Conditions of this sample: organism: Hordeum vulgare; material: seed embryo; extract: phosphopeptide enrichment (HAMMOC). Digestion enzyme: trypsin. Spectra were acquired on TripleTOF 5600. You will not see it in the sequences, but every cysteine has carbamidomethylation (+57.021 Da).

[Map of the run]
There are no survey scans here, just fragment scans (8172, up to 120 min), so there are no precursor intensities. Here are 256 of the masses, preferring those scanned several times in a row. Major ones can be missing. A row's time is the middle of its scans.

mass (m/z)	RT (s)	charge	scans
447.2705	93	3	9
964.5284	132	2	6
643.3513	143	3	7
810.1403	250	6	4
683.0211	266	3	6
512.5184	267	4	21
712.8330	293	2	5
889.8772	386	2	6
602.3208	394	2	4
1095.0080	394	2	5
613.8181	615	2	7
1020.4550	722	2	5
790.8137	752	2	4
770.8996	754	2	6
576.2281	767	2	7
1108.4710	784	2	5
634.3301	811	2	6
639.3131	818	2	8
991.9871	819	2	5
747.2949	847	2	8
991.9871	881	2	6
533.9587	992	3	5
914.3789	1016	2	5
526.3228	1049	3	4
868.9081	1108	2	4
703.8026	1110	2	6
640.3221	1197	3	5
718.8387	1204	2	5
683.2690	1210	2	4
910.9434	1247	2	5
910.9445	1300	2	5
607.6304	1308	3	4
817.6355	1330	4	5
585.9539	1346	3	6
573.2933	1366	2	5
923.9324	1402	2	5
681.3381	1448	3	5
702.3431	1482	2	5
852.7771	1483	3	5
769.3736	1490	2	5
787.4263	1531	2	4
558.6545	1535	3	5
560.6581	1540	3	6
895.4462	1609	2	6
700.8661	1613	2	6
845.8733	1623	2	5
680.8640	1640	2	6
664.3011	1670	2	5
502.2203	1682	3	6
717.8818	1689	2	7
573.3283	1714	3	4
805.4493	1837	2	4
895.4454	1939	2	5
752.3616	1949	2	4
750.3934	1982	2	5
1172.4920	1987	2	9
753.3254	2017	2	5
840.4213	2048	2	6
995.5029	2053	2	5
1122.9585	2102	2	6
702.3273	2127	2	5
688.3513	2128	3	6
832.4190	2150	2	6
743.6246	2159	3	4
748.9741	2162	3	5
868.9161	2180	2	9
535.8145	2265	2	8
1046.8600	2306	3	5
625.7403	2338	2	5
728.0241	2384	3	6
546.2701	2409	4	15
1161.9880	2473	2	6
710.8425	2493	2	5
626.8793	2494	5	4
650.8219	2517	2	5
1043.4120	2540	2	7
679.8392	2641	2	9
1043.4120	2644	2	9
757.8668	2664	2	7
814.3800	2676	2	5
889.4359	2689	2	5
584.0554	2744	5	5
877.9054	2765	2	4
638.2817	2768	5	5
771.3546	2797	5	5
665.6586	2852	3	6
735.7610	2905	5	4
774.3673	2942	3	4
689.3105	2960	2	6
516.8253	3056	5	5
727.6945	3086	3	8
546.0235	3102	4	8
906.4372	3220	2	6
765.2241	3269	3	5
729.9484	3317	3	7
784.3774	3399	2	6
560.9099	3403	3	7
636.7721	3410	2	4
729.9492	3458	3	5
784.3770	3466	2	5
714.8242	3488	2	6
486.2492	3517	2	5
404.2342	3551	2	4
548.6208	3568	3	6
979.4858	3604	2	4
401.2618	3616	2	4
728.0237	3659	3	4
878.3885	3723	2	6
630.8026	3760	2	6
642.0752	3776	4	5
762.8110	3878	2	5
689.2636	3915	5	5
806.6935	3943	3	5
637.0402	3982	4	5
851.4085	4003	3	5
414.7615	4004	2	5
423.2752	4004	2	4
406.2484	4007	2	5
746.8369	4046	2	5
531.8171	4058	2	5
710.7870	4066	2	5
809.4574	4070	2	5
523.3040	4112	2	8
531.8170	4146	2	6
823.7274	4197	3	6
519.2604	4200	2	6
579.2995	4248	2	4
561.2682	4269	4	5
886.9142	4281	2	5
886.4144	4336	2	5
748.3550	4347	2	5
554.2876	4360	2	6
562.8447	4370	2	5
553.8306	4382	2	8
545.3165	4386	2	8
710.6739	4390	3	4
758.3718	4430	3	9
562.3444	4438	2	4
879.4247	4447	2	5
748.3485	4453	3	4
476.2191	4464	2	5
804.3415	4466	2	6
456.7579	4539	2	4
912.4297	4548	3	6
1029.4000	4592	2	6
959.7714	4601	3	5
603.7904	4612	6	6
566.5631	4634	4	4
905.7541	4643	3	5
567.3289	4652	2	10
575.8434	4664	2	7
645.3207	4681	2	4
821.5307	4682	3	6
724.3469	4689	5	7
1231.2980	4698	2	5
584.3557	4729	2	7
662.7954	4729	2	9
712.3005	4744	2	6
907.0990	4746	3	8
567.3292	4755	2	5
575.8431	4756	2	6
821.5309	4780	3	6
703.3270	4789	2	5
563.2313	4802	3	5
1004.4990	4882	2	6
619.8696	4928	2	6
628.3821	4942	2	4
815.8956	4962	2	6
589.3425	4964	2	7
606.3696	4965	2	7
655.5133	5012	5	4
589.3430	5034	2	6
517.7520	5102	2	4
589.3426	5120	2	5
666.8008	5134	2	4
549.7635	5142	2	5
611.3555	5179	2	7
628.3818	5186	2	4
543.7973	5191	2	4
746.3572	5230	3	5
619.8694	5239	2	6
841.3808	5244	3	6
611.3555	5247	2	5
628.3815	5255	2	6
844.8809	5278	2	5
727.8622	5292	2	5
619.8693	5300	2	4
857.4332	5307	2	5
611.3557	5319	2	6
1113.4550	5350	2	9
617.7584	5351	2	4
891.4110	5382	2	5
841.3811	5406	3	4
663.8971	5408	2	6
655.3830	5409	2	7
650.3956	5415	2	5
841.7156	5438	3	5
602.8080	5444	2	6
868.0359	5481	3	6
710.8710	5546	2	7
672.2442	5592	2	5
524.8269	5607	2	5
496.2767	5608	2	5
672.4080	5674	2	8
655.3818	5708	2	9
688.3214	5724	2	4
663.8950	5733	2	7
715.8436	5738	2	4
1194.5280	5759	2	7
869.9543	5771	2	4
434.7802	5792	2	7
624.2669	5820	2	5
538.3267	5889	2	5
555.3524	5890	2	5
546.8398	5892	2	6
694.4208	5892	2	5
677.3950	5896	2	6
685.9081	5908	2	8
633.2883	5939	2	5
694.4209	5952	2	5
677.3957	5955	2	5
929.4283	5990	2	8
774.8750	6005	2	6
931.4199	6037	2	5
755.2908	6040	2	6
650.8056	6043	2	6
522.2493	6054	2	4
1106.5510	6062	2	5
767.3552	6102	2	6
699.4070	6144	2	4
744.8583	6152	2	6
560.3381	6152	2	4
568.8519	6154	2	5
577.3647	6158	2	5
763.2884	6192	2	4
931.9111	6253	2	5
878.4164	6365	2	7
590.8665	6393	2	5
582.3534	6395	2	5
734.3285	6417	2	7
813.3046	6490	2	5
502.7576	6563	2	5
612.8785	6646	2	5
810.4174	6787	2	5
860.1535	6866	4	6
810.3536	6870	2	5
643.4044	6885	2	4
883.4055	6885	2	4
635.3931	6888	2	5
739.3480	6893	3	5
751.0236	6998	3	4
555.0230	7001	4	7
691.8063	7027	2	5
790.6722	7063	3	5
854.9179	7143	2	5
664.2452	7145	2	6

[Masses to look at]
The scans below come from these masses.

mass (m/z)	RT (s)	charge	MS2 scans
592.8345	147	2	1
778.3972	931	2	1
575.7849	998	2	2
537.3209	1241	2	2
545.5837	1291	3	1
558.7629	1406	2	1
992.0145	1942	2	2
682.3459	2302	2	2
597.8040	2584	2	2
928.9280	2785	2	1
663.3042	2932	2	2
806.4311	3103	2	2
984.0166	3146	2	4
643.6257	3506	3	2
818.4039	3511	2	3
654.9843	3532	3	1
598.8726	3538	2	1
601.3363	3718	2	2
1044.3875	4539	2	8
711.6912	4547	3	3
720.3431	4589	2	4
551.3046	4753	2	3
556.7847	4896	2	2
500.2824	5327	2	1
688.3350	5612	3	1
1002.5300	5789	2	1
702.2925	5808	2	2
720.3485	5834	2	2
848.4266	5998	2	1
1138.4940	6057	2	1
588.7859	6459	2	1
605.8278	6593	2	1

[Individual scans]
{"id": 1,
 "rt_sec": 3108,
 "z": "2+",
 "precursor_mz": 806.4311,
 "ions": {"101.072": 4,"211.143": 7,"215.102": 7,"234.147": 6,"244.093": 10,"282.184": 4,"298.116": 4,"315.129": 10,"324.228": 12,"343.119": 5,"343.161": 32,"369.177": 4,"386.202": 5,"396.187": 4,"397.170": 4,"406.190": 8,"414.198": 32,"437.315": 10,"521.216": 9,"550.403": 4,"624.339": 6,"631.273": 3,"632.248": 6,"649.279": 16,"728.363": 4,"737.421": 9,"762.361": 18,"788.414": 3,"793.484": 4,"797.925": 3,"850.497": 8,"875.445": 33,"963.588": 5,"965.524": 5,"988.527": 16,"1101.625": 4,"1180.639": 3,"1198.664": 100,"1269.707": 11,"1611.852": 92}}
Fragment assignments: 234.147 (y2) | 406.190 (y4) | 521.216 (y5) | 649.279 (y6) | 762.361 (y7) | 875.445 (y8) | 988.527 (y9) | 1101.625 (y10) | 1198.664 (y11) | 1269.707 (y12) | 215.102 (b2) | 343.161 (b3) | 414.198 (b4) | 624.339 (b6) | 737.421 (b7) | 850.497 (b8) | 963.588 (b9) | 631.273 (y6-18) | 632.248 (y6-17) | 1180.639 (y11-18) | 396.187 (b4-18) | 397.170 (b4-17) | 386.202 (a4) | 797.925 (precursor-17^2) | 1611.852 (precursor) | 211.143 (int PL) | 244.093 (int DQ) | 315.129 (int DQA) | 324.228 (int PLI) | 101.072 (imm. Q)
What it could be:
  VDQAPLILIQDGDSK | 0.99

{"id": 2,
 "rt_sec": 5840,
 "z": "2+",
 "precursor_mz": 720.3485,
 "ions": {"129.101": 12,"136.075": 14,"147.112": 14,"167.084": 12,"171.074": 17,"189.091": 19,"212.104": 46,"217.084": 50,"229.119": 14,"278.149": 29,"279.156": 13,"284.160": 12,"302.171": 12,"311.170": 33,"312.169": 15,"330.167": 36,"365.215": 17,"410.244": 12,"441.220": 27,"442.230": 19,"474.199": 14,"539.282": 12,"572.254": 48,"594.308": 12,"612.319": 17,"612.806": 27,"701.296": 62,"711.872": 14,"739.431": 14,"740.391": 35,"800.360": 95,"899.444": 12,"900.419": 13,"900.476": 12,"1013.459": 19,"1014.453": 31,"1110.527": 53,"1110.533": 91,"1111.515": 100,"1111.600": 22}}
Fragment assignments: 147.112 (y1) | 278.149 (y2) | 441.220 (y3) | 572.254 (y4) | 701.296 (y5) | 800.360 (y6) | 899.444 (y7) | 1013.459 (y8) | 1110.533 (y9) | 612.319 (y10^2) | 217.084 (b2) | 330.167 (b3) | 129.101 (y1-18) | 302.171 (a3) | 212.104 (int PN) | 229.119 (int DL) | 311.170 (int PNV) | 442.230 (int NVVE) | 539.282 (int PNVVE) | 136.075 (imm. Y)
What it could be:
  TDLPNVVEMYMK | 0.99

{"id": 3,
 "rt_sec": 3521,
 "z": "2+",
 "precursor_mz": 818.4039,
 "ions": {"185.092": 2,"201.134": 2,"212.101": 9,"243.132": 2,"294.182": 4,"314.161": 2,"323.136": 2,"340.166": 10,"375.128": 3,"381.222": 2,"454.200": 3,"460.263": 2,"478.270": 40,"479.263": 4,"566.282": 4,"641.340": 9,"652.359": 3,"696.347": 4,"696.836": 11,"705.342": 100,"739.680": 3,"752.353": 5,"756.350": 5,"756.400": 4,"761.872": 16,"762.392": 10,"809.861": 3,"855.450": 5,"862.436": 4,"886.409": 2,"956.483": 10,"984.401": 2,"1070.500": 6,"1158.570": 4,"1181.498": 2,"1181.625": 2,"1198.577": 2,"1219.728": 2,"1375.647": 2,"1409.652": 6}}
Fragment assignments: 294.182 (y2) | 478.270 (y4) | 641.340 (y5) | 756.350 (y6) | 956.483 (y8) | 1070.500 (y9) | 1198.577 (y10) | 1409.652 (y12) | 705.342 (y12^2) | 761.872 (y13^2) | 460.263 (y4-18) | 696.347 (y12-18^2) | 696.836 (y12-17^2) | 862.436 (b8-18) | 185.092 (int PS)
What it could be:
  [Acetyl]-ALPNQNTVDYPSFK | 0.99

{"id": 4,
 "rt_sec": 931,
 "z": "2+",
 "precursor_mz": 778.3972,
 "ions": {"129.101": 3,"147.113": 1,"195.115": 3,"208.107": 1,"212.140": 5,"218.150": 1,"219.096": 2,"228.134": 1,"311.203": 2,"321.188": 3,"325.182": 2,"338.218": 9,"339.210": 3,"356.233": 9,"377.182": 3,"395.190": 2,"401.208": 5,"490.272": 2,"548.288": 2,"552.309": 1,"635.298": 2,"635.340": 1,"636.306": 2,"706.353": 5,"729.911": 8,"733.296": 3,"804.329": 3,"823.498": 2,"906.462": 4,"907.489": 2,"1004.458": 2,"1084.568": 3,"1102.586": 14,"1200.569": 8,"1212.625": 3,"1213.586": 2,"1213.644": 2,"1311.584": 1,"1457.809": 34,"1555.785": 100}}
Fragment assignments: 147.113 (y1) | 218.150 (y2) | 733.296 (y6) | 804.329 (y7) | 1004.458 (y9) | 1200.569 (y11) | 356.233 (b3) | 823.498 (b8) | 129.101 (y1-18) | 401.208 (y4-98) | 548.288 (y5-98) | 706.353 (y7-98) | 906.462 (y9-98) | 1102.586 (y11-98) | 1311.584 (y12-17) | 338.218 (b3-18) | 1555.785 (precursor)
What it could be:
  KVQPVSLASFNS[Phospho]AK | 0.95
  KVQPVSLAS[Phospho]FNSAK | 0.05

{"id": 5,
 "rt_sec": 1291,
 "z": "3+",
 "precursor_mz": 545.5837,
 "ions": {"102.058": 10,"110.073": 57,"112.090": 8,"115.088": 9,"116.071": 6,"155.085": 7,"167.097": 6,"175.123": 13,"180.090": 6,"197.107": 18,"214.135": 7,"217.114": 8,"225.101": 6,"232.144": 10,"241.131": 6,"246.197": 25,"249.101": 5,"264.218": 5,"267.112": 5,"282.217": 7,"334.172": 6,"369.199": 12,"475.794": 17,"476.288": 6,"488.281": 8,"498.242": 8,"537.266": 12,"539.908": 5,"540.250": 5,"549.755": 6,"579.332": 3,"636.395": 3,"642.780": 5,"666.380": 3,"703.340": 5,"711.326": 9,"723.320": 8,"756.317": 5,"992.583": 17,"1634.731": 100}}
Fragment assignments: 232.144 (y2) | 369.199 (y3) | 498.242 (y4) | 756.317 (y6) | 549.755 (y9^2) | 642.780 (y11^2) | 723.320 (b7) | 197.107 (b2-17) | 539.908 (precursor-17^3) | 1634.731 (precursor) | 110.073 (imm. H)
What it could be:
  GRHGEGEREEEHGR | 0.99

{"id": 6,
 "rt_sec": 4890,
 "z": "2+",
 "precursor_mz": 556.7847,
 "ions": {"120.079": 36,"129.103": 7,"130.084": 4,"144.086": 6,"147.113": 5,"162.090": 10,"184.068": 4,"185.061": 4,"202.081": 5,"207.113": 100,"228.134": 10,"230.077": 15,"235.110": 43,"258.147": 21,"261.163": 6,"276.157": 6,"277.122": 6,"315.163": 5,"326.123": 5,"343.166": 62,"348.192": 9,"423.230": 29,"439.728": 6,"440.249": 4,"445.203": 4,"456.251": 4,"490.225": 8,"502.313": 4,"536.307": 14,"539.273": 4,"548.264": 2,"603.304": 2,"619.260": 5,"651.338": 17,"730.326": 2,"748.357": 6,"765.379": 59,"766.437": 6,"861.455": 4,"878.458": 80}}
Fragment assignments: 147.113 (y1) | 765.379 (y6) | 878.458 (y7) | 439.728 (y7^2) | 235.110 (b2) | 348.192 (b3) | 129.103 (y1-18) | 130.084 (y1-17) | 748.357 (y6-17) | 207.113 (a2) | 548.264 (precursor-17^2) | 120.079 (imm. F)
What it could be:
  FSILQDDFK | 0.30
  NSIFDELFK | 0.10
  other | 0.60

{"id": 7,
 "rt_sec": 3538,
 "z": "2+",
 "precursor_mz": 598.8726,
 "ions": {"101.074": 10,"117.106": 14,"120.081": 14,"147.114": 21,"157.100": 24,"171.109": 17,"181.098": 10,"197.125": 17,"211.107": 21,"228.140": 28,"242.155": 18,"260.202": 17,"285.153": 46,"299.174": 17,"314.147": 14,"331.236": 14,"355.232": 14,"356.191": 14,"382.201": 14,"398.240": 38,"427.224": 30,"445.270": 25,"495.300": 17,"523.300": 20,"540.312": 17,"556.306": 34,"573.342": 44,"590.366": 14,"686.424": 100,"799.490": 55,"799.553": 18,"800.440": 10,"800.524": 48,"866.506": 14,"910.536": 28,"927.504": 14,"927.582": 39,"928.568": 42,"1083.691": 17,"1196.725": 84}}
Fragment assignments: 147.114 (y1) | 331.236 (y3) | 445.270 (y4) | 573.342 (y5) | 686.424 (y6) | 799.490 (y7) | 398.240 (b4) | 866.506 (b8) | 556.306 (y5-17) | 910.536 (y8-17) | 590.366 (precursor-17^2) | 299.174 (int NAL) | 314.147 (int QNA) | 356.191 (int IQN)
What it could be:
  IGVQIIQNALK | 0.99

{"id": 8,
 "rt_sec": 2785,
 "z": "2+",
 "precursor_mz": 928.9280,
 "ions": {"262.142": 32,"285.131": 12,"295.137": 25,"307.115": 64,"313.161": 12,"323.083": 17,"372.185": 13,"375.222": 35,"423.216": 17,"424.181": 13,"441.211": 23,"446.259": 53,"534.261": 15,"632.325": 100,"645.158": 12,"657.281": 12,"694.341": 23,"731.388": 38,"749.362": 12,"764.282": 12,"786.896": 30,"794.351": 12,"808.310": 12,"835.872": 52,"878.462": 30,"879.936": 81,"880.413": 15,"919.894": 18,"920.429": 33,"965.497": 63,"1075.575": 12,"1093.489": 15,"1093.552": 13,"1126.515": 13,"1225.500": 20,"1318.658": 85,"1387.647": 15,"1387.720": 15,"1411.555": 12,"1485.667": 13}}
Fragment assignments: 262.142 (y2) | 375.222 (y3) | 446.259 (y4) | 632.325 (y6) | 731.388 (y7) | 878.462 (y8) | 965.497 (y9) | 1093.552 (y10) | 1318.658 (y12) | 1485.667 (y13) | 835.872 (y15^2) | 372.185 (b4) | 694.341 (y13-98^2) | 786.896 (y15-98^2) | 441.211 (b5-98) | 879.936 (precursor-98^2)
What it could be:
  SVGQS[Phospho]PQQSFVGEALDK | 0.99

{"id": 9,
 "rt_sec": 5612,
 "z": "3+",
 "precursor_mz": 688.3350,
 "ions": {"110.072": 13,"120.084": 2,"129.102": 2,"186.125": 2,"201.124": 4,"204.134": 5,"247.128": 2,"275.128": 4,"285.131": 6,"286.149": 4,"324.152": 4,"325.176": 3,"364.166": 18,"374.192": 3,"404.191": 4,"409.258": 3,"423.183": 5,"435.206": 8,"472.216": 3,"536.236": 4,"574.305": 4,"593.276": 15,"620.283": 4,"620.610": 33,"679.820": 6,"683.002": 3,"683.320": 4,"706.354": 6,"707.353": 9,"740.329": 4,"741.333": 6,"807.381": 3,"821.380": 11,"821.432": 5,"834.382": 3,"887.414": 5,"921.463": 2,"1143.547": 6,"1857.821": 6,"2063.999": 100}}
Fragment assignments: 204.134 (y2) | 364.166 (y3) | 435.206 (y4) | 593.276 (y6) | 706.354 (y7) | 821.380 (y8) | 201.124 (b2) | 574.305 (b5) | 1143.547 (b10) | 129.102 (y1-18) | 186.125 (y2-18) | 374.192 (int VHH) | 110.072 (imm. H) | 120.084 (imm. F)
What it could be:
  ISVHHFHGNNVDLGTACGK | 0.85
  other | 0.15

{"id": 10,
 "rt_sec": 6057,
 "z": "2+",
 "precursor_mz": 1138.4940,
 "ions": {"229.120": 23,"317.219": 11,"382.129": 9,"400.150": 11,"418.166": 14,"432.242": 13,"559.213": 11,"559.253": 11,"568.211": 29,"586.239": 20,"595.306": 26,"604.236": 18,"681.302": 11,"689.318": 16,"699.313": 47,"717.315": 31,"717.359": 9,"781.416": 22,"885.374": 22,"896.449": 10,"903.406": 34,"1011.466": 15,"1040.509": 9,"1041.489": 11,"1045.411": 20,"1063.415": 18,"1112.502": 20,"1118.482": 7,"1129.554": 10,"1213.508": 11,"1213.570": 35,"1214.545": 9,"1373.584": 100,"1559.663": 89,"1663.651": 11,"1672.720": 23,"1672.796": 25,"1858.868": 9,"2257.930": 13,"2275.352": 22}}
Fragment assignments: 317.219 (y3) | 432.242 (y4) | 595.306 (y5) | 781.416 (y7) | 896.449 (y8) | 1011.466 (y9) | 1112.502 (y10) | 1213.570 (y11) | 1373.584 (y12) | 1559.663 (y13) | 1672.720 (y14) | 1858.868 (y15) | 604.236 (b6) | 717.315 (b7) | 903.406 (b8) | 1063.415 (b9) | 400.150 (b5-18) | 699.313 (b7-18) | 885.374 (b8-18) | 1045.411 (b9-18) | 1663.651 (b15-18)
What it could be:
  SADGSWLWCTTDDSVYDAVK | 0.99

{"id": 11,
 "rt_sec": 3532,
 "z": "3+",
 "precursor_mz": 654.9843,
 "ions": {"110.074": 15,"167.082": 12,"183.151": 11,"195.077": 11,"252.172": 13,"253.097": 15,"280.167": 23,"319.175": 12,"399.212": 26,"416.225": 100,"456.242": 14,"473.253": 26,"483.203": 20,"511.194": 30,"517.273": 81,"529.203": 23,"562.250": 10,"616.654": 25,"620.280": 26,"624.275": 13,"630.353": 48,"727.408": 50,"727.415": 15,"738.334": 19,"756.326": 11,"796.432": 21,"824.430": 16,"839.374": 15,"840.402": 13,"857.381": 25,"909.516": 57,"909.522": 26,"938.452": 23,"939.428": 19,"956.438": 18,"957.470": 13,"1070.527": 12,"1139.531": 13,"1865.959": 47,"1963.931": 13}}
Fragment assignments: 319.175 (y3) | 416.225 (y4) | 517.273 (y5) | 630.353 (y6) | 727.408 (y7) | 529.203 (b4) | 756.326 (b6) | 857.381 (b7) | 956.438 (b8) | 796.432 (y8-98) | 909.516 (y9-98) | 511.194 (b4-18) | 624.275 (b5-18) | 738.334 (b6-18) | 839.374 (b7-18) | 938.452 (b8-18) | 939.428 (b8-17) | 110.074 (imm. H)
What it could be:
  EFDHINTVLS[Phospho]PITPGSR | 0.99

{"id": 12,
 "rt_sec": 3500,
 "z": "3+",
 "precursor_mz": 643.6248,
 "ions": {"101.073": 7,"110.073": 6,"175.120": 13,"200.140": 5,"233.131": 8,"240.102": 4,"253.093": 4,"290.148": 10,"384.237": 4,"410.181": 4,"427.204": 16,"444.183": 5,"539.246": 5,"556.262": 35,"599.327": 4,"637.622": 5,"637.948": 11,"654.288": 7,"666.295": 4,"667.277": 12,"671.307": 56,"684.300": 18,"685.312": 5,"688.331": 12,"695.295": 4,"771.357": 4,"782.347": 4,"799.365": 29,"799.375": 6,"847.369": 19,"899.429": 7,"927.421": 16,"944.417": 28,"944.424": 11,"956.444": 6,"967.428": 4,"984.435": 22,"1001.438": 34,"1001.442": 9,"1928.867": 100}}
Fragment assignments: 175.120 (y1) | 290.148 (y2) | 427.204 (y3) | 684.300 (y5) | 847.369 (y6) | 944.424 (y7) | 1001.442 (y8) | 384.237 (b3) | 671.307 (b6) | 799.365 (b7) | 927.421 (b8) | 984.435 (b9) | 410.181 (y3-17) | 666.295 (y5-18) | 667.277 (y5-17) | 654.288 (b6-17) | 782.347 (b7-17) | 967.428 (b9-17) | 200.140 (a2) | 899.429 (a8) | 637.622 (precursor-17^3) | 253.093 (int HD) | 444.183 (int RGDD) | 110.073 (imm. H)
What it could be:
  NLRGDDQQGPYQEHDR picked at isotope +1 | 0.90

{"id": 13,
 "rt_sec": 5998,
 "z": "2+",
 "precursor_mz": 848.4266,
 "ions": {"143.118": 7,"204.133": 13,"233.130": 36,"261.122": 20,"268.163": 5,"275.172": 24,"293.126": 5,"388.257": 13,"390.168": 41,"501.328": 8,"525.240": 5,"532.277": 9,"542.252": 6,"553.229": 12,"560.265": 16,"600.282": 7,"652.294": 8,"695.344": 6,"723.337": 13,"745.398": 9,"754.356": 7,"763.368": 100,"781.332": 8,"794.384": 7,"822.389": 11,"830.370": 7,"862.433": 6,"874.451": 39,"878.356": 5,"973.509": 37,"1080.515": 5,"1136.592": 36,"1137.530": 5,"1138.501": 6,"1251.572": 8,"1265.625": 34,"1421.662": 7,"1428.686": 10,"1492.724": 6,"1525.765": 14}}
Fragment assignments: 204.133 (y2) | 275.172 (y3) | 388.257 (y4) | 745.398 (y7) | 874.451 (y8) | 973.509 (y9) | 1136.592 (y10) | 1265.625 (y11) | 1428.686 (y12) | 1525.765 (y13) | 763.368 (y13^2) | 268.163 (b3) | 560.265 (b5) | 723.337 (b6) | 822.389 (b7) | 1421.662 (b12) | 1492.724 (b13) | 754.356 (y13-18^2) | 542.252 (b5-18) | 143.118 (a2) | 532.277 (a5) | 261.122 (int PY) | 390.168 (int PYE) | 553.229 (int PYEY) | 652.294 (int PYEYV)
What it could be:
  GLPYEYVEEDLIAGK | 0.99

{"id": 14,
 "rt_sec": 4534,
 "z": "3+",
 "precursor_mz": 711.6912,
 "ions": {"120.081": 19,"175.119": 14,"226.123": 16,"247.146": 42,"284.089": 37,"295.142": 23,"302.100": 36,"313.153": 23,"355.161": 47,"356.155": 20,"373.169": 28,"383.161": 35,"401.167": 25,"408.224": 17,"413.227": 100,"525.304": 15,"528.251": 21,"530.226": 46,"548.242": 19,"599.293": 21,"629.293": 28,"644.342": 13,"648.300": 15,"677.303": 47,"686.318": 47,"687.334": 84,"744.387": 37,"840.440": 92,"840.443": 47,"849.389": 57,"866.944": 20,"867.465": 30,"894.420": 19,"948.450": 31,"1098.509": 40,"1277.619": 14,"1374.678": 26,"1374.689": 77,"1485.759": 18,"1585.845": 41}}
Fragment assignments: 175.119 (y1) | 413.227 (y3) | 528.251 (y4) | 599.293 (y5) | 686.318 (y6) | 849.389 (y7) | 948.450 (y8) | 687.334 (y13^2) | 1585.845 (y15) | 866.944 (y16^2) | 302.100 (b3) | 401.167 (b4) | 548.242 (b5) | 284.089 (b3-18) | 383.161 (b4-18) | 530.226 (b5-18) | 629.293 (b6-18) | 247.146 (int VF) | 313.153 (int PAGS) | 525.304 (int PAGSIV) | 120.081 (imm. F)
What it could be:
  EGDVFVIPAGSIVYSAN[Deamidated]THR | 0.99

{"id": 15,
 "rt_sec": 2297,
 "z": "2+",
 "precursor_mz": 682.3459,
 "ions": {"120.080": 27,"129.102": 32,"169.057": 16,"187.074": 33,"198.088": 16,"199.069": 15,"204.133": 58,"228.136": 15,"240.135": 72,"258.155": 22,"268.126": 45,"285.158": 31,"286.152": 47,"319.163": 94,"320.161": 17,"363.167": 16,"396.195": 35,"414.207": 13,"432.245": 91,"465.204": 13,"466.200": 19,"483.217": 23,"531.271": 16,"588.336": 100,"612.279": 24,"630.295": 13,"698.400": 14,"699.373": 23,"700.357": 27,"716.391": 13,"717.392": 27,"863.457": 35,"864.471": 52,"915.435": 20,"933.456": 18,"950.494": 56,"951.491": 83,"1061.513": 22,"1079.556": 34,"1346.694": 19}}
Fragment assignments: 204.133 (y2) | 319.163 (y3) | 432.245 (y4) | 588.336 (y6) | 716.391 (y7) | 863.457 (y8) | 950.494 (y9) | 187.074 (b2) | 129.102 (y1-18) | 699.373 (y7-17) | 933.456 (y9-17) | 1061.513 (y10-17) | 531.271 (y10-17^2) | 169.057 (b2-18) | 268.126 (b3-18) | 396.195 (b4-18) | 483.217 (b5-18) | 630.295 (b6-18) | 915.435 (b9-17) | 228.136 (int VQ) | 363.167 (int QSF) | 120.080 (imm. F)
What it could be:
  EGVQSFQGVLDGK | 0.99

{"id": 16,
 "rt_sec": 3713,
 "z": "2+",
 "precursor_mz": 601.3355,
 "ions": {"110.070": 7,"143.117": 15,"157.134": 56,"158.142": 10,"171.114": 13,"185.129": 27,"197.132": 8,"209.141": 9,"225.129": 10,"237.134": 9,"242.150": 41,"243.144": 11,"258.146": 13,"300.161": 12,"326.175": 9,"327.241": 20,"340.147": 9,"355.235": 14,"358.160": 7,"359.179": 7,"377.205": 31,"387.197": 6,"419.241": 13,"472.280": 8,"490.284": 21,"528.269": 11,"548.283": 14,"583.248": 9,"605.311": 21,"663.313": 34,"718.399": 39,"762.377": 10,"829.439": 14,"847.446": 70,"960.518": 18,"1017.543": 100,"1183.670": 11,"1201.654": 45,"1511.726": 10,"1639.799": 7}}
Fragment assignments: 377.205 (y3) | 490.284 (y4) | 605.311 (y5) | 718.399 (y6) | 847.446 (y7) | 960.518 (y8) | 1017.543 (y9) | 185.129 (b2) | 242.150 (b3) | 355.235 (b4) | 258.146 (y2-18) | 472.280 (y4-18) | 829.439 (y7-18) | 157.134 (a2) | 327.241 (a4) | 143.117 (int LG-28) | 171.114 (int LG) | 358.160 (int ELD)
What it could be:
  ALGLELDLTEK | 0.99

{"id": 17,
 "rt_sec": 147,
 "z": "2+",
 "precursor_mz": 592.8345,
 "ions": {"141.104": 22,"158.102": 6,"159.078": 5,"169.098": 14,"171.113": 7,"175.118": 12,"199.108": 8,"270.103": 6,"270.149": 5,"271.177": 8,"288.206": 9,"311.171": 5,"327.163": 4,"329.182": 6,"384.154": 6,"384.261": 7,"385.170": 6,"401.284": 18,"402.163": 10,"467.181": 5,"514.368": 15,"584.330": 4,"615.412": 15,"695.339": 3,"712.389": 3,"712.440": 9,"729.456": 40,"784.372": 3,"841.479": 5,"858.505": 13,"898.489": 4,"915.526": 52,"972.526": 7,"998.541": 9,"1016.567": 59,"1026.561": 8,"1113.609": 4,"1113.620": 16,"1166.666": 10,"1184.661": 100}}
Fragment assignments: 175.118 (y1) | 288.206 (y2) | 401.284 (y3) | 514.368 (y4) | 615.412 (y5) | 729.456 (y6) | 858.505 (y7) | 915.526 (y8) | 1016.567 (y9) | 1113.620 (y10) | 169.098 (b2) | 270.149 (b3) | 327.163 (b4) | 784.372 (b8) | 271.177 (y2-17) | 384.261 (y3-17) | 712.440 (y6-17) | 841.479 (y7-17) | 898.489 (y8-17) | 998.541 (y9-18) | 141.104 (a2) | 584.330 (precursor-17^2) | 1184.661 (precursor) | 171.113 (int PT-28) | 199.108 (int PT) | 311.171 (int NTI-18) | 329.182 (int NTI) | 385.170 (int PTGE) | 402.163 (int TGEN)
What it could be:
  APTGENTILLR | 0.99

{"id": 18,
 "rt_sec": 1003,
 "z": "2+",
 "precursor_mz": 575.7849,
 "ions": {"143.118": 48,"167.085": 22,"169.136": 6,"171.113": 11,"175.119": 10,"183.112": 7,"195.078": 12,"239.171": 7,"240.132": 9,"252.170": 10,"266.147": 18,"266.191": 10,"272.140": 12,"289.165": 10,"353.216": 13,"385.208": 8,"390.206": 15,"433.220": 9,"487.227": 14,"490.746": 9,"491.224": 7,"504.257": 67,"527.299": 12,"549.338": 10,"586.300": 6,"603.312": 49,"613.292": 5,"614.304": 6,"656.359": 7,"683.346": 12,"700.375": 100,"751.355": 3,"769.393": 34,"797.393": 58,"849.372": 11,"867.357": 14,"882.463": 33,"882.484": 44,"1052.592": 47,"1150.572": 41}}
Fragment assignments: 175.119 (y1) | 289.165 (y2) | 390.206 (y3) | 504.257 (y4) | 603.312 (y5) | 700.375 (y6) | 867.357 (y7) | 171.113 (b2) | 272.140 (y2-17) | 487.227 (y4-17) | 586.300 (y5-17) | 683.346 (y6-17) | 769.393 (y7-98) | 849.372 (y7-18) | 385.208 (y7-98^2) | 882.484 (y8-98) | 266.191 (b3-18) | 353.216 (b4-98) | 549.338 (b6-98) | 143.118 (a2) | 491.224 (int LLS[Phospho]P)
What it could be:
  GLLS[Phospho]PVNTNR | 0.99

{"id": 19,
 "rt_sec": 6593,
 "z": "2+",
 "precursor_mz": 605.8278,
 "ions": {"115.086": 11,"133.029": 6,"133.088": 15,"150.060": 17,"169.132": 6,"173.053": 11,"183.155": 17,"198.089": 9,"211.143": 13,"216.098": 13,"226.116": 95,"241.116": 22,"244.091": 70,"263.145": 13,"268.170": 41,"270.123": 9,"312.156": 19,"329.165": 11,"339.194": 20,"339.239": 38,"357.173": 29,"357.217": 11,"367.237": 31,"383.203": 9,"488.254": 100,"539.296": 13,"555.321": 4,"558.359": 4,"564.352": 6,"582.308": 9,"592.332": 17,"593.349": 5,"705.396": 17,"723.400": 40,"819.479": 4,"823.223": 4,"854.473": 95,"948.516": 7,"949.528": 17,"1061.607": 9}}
Fragment assignments: 150.060 (y1) | 263.145 (y2) | 488.254 (y4) | 854.473 (y8) | 173.053 (b2) | 244.091 (b3) | 357.173 (b4) | 723.400 (b8) | 948.516 (b10) | 1061.607 (b11) | 705.396 (b8-18) | 216.098 (a3) | 211.143 (int LP) | 226.116 (int PQ)
What it could be:
  GDALPLGVPQIM | 0.99

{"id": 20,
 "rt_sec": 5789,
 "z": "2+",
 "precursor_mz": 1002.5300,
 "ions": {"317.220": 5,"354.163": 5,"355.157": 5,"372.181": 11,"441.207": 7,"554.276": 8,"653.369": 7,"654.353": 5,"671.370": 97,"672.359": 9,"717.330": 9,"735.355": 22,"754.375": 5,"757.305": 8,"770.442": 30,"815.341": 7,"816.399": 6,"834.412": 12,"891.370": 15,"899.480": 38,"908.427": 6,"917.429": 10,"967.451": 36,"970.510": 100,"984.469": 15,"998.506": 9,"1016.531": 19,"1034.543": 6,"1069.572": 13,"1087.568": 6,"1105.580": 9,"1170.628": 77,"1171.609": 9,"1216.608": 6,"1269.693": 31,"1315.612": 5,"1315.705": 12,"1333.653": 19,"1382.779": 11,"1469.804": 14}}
Fragment assignments: 317.220 (y3) | 671.370 (y6) | 770.442 (y7) | 899.480 (y8) | 970.510 (y9) | 1069.572 (y10) | 1170.628 (y11) | 1269.693 (y12) | 1382.779 (y13) | 1469.804 (y14) | 372.181 (b3) | 735.355 (b6) | 834.412 (b7) | 1034.543 (b9) | 1105.580 (b10) | 653.369 (y6-18) | 654.353 (y6-17) | 354.163 (b3-18) | 816.399 (b7-18) | 1016.531 (b9-18) | 1087.568 (b10-18) | 1216.608 (b11-18) | 355.157 (int PQE)
What it could be:
  EELYSLVTVAEVPQEGLK | 0.99

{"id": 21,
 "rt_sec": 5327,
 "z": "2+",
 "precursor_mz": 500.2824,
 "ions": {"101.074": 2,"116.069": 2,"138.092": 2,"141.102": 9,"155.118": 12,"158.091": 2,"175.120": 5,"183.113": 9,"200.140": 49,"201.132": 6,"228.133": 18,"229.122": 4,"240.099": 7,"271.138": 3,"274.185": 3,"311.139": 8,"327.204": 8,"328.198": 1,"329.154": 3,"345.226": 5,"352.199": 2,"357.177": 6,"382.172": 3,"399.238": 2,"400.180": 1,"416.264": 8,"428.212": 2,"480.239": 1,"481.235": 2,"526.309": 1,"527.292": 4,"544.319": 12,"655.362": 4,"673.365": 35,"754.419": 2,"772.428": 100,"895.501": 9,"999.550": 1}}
Fragment assignments: 175.120 (y1) | 274.185 (y2) | 345.226 (y3) | 416.264 (y4) | 544.319 (y5) | 673.365 (y6) | 772.428 (y7) | 228.133 (b2) | 327.204 (b3) | 158.091 (y1-17) | 328.198 (y3-17) | 399.238 (y4-17) | 527.292 (y5-17) | 655.362 (y6-18) | 754.419 (y7-18) | 200.140 (a2) | 357.177 (int VEQ) | 428.212 (int VEQA)
What it could be:
  NIVEQAAVR | 0.99

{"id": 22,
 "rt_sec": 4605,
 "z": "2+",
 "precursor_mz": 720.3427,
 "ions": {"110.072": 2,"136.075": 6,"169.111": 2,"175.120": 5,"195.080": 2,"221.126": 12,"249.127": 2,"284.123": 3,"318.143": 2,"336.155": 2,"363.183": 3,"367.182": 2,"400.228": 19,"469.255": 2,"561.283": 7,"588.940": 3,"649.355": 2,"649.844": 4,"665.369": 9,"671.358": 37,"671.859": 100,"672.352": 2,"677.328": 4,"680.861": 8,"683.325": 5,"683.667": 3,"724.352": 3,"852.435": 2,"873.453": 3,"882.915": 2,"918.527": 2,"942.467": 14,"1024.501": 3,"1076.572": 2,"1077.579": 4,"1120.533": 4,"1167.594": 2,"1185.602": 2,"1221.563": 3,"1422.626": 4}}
Fragment assignments: 175.120 (y1) | 400.228 (y3) | 249.127 (b2) | 336.155 (b3) | 677.328 (b6) | 873.453 (b8) | 469.255 (y4-98) | 665.369 (y6-98) | 318.143 (b3-18) | 942.467 (b9-98) | 1167.594 (b11-98) | 221.126 (a2) | 671.358 (precursor-98^2)
What it could be:
  TFSANRPVS[Phospho]PQR | 0.99

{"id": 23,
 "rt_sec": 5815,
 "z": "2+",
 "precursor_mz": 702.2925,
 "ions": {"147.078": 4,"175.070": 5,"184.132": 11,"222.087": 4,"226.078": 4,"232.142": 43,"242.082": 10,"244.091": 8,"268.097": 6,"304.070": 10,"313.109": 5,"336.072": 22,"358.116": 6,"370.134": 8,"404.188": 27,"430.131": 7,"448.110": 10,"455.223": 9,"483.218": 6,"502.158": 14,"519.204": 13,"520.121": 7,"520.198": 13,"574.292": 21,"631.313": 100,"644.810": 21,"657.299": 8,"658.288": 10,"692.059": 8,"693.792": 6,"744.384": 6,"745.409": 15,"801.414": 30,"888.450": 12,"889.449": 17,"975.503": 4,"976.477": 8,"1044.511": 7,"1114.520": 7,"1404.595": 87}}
Fragment assignments: 232.142 (y2) | 404.188 (y4) | 574.292 (y6) | 631.313 (y7) | 801.414 (y9) | 888.450 (y10) | 175.070 (b2) | 1044.511 (y12-98) | 244.091 (b3-18) | 147.078 (a2)
What it could be:
  SSSS[Phospho]SSGLGGIGDGR | 0.40
  SSSSS[Phospho]SGLGGIGDGR | 0.40
  SSS[Phospho]SSSGLGGIGDGR | 0.20

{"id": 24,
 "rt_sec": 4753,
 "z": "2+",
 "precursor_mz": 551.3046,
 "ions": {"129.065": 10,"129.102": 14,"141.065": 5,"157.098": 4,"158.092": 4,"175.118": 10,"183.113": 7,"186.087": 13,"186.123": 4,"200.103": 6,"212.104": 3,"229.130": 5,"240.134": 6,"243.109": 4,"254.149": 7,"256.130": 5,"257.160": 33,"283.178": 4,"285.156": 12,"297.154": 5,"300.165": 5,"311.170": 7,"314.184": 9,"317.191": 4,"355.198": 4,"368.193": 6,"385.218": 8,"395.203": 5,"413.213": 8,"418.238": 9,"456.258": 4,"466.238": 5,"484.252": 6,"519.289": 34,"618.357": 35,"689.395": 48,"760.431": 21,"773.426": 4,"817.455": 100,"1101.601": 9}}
Fragment assignments: 175.118 (y1) | 317.191 (y3) | 418.238 (y4) | 519.289 (y5) | 618.357 (y6) | 689.395 (y7) | 760.431 (y8) | 817.455 (y9) | 129.065 (b2) | 186.087 (b3) | 285.156 (b4) | 413.213 (b6) | 484.252 (b7) | 229.130 (y2-17) | 300.165 (y3-17) | 395.203 (b6-18) | 466.238 (b7-18) | 158.092 (a3) | 257.160 (a4) | 385.218 (a6) | 456.258 (a7) | 1101.601 (precursor) | 129.102 (int GV-28) | 157.098 (int GV) | 200.103 (int GAA)
What it could be:
  AGGVGAAVTTAAR | 0.99

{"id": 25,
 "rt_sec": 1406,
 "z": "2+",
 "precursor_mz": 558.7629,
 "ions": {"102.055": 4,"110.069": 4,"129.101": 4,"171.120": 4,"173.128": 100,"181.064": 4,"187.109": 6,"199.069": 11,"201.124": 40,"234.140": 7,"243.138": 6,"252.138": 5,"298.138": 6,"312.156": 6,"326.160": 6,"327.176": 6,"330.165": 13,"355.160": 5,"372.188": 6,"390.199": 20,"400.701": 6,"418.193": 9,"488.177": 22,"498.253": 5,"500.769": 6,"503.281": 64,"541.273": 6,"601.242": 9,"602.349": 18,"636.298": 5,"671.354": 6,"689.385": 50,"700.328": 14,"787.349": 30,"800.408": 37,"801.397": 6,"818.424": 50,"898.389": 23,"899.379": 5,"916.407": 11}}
Fragment assignments: 488.177 (y4) | 700.328 (y6) | 787.349 (y7) | 916.407 (y8) | 201.124 (b2) | 330.165 (b3) | 129.101 (y1-18) | 390.199 (y4-98) | 503.281 (y5-98) | 602.349 (y6-98) | 689.385 (y7-98) | 818.424 (y8-98) | 898.389 (y8-18) | 899.379 (y8-17) | 312.156 (b3-18) | 498.253 (b5-18) | 173.128 (a2) | 187.109 (int SV) | 102.055 (imm. E)
What it could be:
  SLESVLS[Phospho]SSK | 0.30
  SIESVLS[Phospho]SSK | 0.30
  SLESVLSS[Phospho]SK | 0.20
  SLESVLSSS[Phospho]K | 0.15

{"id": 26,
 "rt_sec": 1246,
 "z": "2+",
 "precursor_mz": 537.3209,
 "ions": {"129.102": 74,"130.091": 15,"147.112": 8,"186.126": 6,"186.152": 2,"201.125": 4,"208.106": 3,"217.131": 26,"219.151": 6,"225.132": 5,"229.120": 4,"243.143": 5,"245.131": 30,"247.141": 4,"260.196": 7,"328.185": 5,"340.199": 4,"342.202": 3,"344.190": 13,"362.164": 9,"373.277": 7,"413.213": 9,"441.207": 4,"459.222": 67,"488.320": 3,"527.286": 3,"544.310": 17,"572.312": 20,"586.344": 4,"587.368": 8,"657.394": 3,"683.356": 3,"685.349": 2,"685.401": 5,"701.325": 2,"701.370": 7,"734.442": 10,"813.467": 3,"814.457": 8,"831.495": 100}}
Fragment assignments: 147.112 (y1) | 260.196 (y2) | 373.277 (y3) | 587.368 (y5) | 734.442 (y6) | 831.495 (y7) | 243.143 (b3) | 340.199 (b4) | 586.344 (b6) | 701.370 (b7) | 814.457 (b8) | 129.102 (y1-18) | 225.132 (b3-18) | 683.356 (b7-18) | 328.185 (int VDI) | 342.202 (int DIL) | 459.222 (int PFVD)
What it could be:
  GGKPFVDILK | 0.99

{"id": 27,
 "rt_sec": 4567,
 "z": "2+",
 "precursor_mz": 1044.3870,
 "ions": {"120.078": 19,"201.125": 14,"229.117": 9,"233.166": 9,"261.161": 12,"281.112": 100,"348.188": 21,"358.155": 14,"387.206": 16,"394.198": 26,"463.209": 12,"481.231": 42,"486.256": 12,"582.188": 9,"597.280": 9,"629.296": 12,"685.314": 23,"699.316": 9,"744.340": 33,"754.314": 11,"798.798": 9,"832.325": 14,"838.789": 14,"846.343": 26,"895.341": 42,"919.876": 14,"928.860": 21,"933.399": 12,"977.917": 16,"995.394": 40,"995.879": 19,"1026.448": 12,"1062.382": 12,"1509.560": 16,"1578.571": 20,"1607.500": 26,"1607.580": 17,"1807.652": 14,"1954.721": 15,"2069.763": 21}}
Fragment assignments: 281.112 (y2) | 394.198 (y3) | 481.231 (y4) | 685.314 (y6) | 229.117 (b2) | 358.155 (b3) | 486.256 (b4) | 744.340 (b6) | 1807.652 (b15) | 1954.721 (b16) | 597.280 (b5-18) | 1509.560 (b13-98) | 798.798 (b14-98^2) | 838.789 (b14-18^2) | 895.341 (b15-18^2) | 201.125 (a2) | 995.394 (precursor-98^2) | 233.166 (int LF-28) | 261.161 (int LF) | 348.188 (int FSL) | 120.078 (imm. F)
What it could be:
  VEEKEES[Phospho]DDDM[Oxidation]GFSLFD | 0.99

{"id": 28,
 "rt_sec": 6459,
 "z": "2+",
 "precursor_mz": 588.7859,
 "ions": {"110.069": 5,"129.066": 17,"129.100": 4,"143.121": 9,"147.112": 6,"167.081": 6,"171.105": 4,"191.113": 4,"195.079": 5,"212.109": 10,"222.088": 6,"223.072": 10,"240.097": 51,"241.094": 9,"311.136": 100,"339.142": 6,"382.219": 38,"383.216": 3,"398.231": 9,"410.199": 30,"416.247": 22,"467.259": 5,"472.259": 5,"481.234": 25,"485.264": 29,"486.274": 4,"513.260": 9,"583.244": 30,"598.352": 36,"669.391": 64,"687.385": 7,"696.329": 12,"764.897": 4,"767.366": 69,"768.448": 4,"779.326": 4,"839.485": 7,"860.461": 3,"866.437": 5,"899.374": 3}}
Fragment assignments: 147.112 (y1) | 416.247 (y4) | 583.244 (y5) | 696.329 (y6) | 767.366 (y7) | 866.437 (y8) | 240.097 (b2) | 311.136 (b3) | 410.199 (b4) | 481.234 (b5) | 129.100 (y1-18) | 485.264 (y5-98) | 598.352 (y6-98) | 669.391 (y7-98) | 768.448 (y8-98) | 839.485 (y9-98) | 222.088 (b2-18) | 223.072 (b2-17)
What it could be:
  [Gln->pyro-Glu]-QQAVAIS[Phospho]PTAK | 0.99

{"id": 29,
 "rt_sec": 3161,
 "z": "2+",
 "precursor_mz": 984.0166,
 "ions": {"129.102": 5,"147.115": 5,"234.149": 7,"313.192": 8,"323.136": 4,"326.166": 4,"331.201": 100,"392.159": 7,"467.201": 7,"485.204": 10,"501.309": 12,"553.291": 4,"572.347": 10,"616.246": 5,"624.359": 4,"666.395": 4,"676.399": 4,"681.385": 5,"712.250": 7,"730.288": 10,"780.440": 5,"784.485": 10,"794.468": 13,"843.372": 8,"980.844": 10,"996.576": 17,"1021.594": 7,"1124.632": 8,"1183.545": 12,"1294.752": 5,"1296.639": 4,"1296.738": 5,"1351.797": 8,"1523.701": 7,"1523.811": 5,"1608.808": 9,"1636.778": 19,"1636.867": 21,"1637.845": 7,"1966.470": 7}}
Fragment assignments: 147.115 (y1) | 234.149 (y2) | 331.201 (y3) | 501.309 (y5) | 572.347 (y6) | 784.485 (y8) | 996.576 (y10) | 1294.752 (y13) | 1351.797 (y14) | 676.399 (y14^2) | 485.204 (b5) | 616.246 (b6) | 730.288 (b8) | 843.372 (b9) | 1183.545 (b12) | 1296.639 (b13) | 1636.867 (b17) | 129.102 (y1-18) | 313.192 (y3-18) | 323.136 (b3-18) | 467.201 (b5-18)
What it could be:
  [Gln->pyro-Glu]-QQTSGMGGIKPDLVAGIPSK | 0.99

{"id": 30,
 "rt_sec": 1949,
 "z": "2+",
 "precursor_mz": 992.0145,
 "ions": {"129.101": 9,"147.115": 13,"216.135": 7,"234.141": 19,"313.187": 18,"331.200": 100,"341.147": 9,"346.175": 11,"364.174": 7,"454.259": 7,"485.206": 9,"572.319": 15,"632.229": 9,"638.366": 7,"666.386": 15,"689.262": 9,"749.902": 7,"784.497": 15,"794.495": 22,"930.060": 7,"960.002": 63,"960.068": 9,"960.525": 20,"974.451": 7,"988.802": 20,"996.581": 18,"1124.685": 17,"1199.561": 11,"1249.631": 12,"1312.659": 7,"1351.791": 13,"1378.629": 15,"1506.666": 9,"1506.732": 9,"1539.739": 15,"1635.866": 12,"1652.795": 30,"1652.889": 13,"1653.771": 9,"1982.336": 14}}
Compared with scan 29, this peptide measures about 16.00 Da heavier. The peaks in common include scan 29's b5, y1, y3, y8, y10 and y14. Shifted by that mass: that scan's b6 to 632.229, b12 to 1199.561.
Fragment assignments: 147.115 (y1) | 234.141 (y2) | 331.200 (y3) | 784.497 (y8) | 996.581 (y10) | 1124.685 (y11) | 1351.791 (y14) | 341.147 (b3) | 485.206 (b5) | 632.229 (b6) | 689.262 (b7) | 1199.561 (b12) | 1539.739 (b16) | 216.135 (y2-18) | 313.187 (y3-18)
What it could be:
  [Gln->pyro-Glu]-QQTSGM[Oxidation]GGIKPDLVAGIPSK | 0.99

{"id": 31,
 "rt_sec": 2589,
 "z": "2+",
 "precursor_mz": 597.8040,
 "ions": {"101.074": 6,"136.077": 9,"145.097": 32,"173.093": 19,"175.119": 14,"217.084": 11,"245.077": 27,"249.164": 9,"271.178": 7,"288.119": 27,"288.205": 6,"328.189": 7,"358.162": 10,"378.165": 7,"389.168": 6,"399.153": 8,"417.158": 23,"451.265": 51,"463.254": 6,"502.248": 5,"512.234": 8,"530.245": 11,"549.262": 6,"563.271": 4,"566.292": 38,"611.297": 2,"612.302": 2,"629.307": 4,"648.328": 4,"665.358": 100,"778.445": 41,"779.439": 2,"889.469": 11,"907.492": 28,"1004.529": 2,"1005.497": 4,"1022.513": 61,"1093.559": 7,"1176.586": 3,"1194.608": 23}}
Fragment assignments: 175.119 (y1) | 288.205 (y2) | 451.265 (y3) | 566.292 (y4) | 665.358 (y5) | 778.445 (y6) | 907.492 (y7) | 1022.513 (y8) | 1093.559 (y9) | 173.093 (b2) | 288.119 (b3) | 417.158 (b4) | 530.245 (b5) | 629.307 (b6) | 271.178 (y2-17) | 549.262 (y4-17) | 648.328 (y5-17) | 889.469 (y7-18) | 1005.497 (y8-17) | 399.153 (b4-18) | 512.234 (b5-18) | 611.297 (b6-18) | 145.097 (a2) | 389.168 (a4) | 502.248 (a5) | 217.084 (int DE-28) | 245.077 (int DE) | 328.189 (int IVD) | 358.162 (int DEI) | 378.165 (int VDY) | 136.077 (imm. Y)
What it could be:
  TADEIVDYIR | 0.99

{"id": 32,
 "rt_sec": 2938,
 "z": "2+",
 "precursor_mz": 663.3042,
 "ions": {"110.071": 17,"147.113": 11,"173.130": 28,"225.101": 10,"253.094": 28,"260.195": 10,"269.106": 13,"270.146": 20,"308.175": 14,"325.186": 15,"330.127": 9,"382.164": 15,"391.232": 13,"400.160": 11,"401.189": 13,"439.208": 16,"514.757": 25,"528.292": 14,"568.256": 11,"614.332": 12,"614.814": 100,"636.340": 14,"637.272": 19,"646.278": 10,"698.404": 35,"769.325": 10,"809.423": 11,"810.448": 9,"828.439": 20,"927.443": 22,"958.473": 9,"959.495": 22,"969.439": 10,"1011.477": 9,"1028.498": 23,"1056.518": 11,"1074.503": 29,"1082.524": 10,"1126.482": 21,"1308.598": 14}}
Fragment assignments: 147.113 (y1) | 260.195 (y2) | 391.232 (y3) | 528.292 (y4) | 698.404 (y6) | 958.473 (y8) | 809.423 (y7-18) | 1028.498 (y9-17) | 514.757 (y9-17^2) | 270.146 (b3-98) | 401.189 (b4-98) | 253.094 (a2) | 439.208 (int GLHM) | 110.071 (imm. H)
What it could be:
  S[Phospho]ISMEGLHMLK | 0.50
  SIS[Phospho]MEGLHMLK | 0.45

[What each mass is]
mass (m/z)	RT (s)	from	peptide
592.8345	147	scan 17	APTGENTILLR
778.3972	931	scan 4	KVQPVSLASFNS[Phospho]AK (site uncertain)
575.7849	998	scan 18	GLLS[Phospho]PVNTNR
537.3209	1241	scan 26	GGKPFVDILK
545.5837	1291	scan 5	GRHGEGEREEEHGR
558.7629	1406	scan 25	SLESVLS[Phospho]SSK (site uncertain)
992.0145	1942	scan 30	[Gln->pyro-Glu]-QQTSGM[Oxidation]GGIKPDLVAGIPSK
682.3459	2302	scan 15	EGVQSFQGVLDGK
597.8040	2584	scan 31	TADEIVDYIR
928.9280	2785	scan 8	SVGQS[Phospho]PQQSFVGEALDK
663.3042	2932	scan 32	S[Phospho]ISMEGLHMLK (site uncertain)
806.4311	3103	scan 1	VDQAPLILIQDGDSK
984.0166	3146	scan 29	[Gln->pyro-Glu]-QQTSGMGGIKPDLVAGIPSK
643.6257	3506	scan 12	NLRGDDQQGPYQEHDR picked at isotope +1
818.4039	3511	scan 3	[Acetyl]-ALPNQNTVDYPSFK
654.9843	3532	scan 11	EFDHINTVLS[Phospho]PITPGSR
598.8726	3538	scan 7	IGVQIIQNALK
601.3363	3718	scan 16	ALGLELDLTEK
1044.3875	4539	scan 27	VEEKEES[Phospho]DDDM[Oxidation]GFSLFD
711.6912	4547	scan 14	EGDVFVIPAGSIVYSAN[Deamidated]THR
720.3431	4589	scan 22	TFSANRPVS[Phospho]PQR
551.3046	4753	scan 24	AGGVGAAVTTAAR
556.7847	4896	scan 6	FSILQDDFK (only a guess)
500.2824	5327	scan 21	NIVEQAAVR
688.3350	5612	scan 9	ISVHHFHGNNVDLGTACGK
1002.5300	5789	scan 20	EELYSLVTVAEVPQEGLK
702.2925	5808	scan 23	SSSS[Phospho]SSGLGGIGDGR (site uncertain)
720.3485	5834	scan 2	TDLPNVVEMYMK
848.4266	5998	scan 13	GLPYEYVEEDLIAGK
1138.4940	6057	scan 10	SADGSWLWCTTDDSVYDAVK
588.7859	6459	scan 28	[Gln->pyro-Glu]-QQAVAIS[Phospho]PTAK
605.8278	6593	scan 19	GDALPLGVPQIM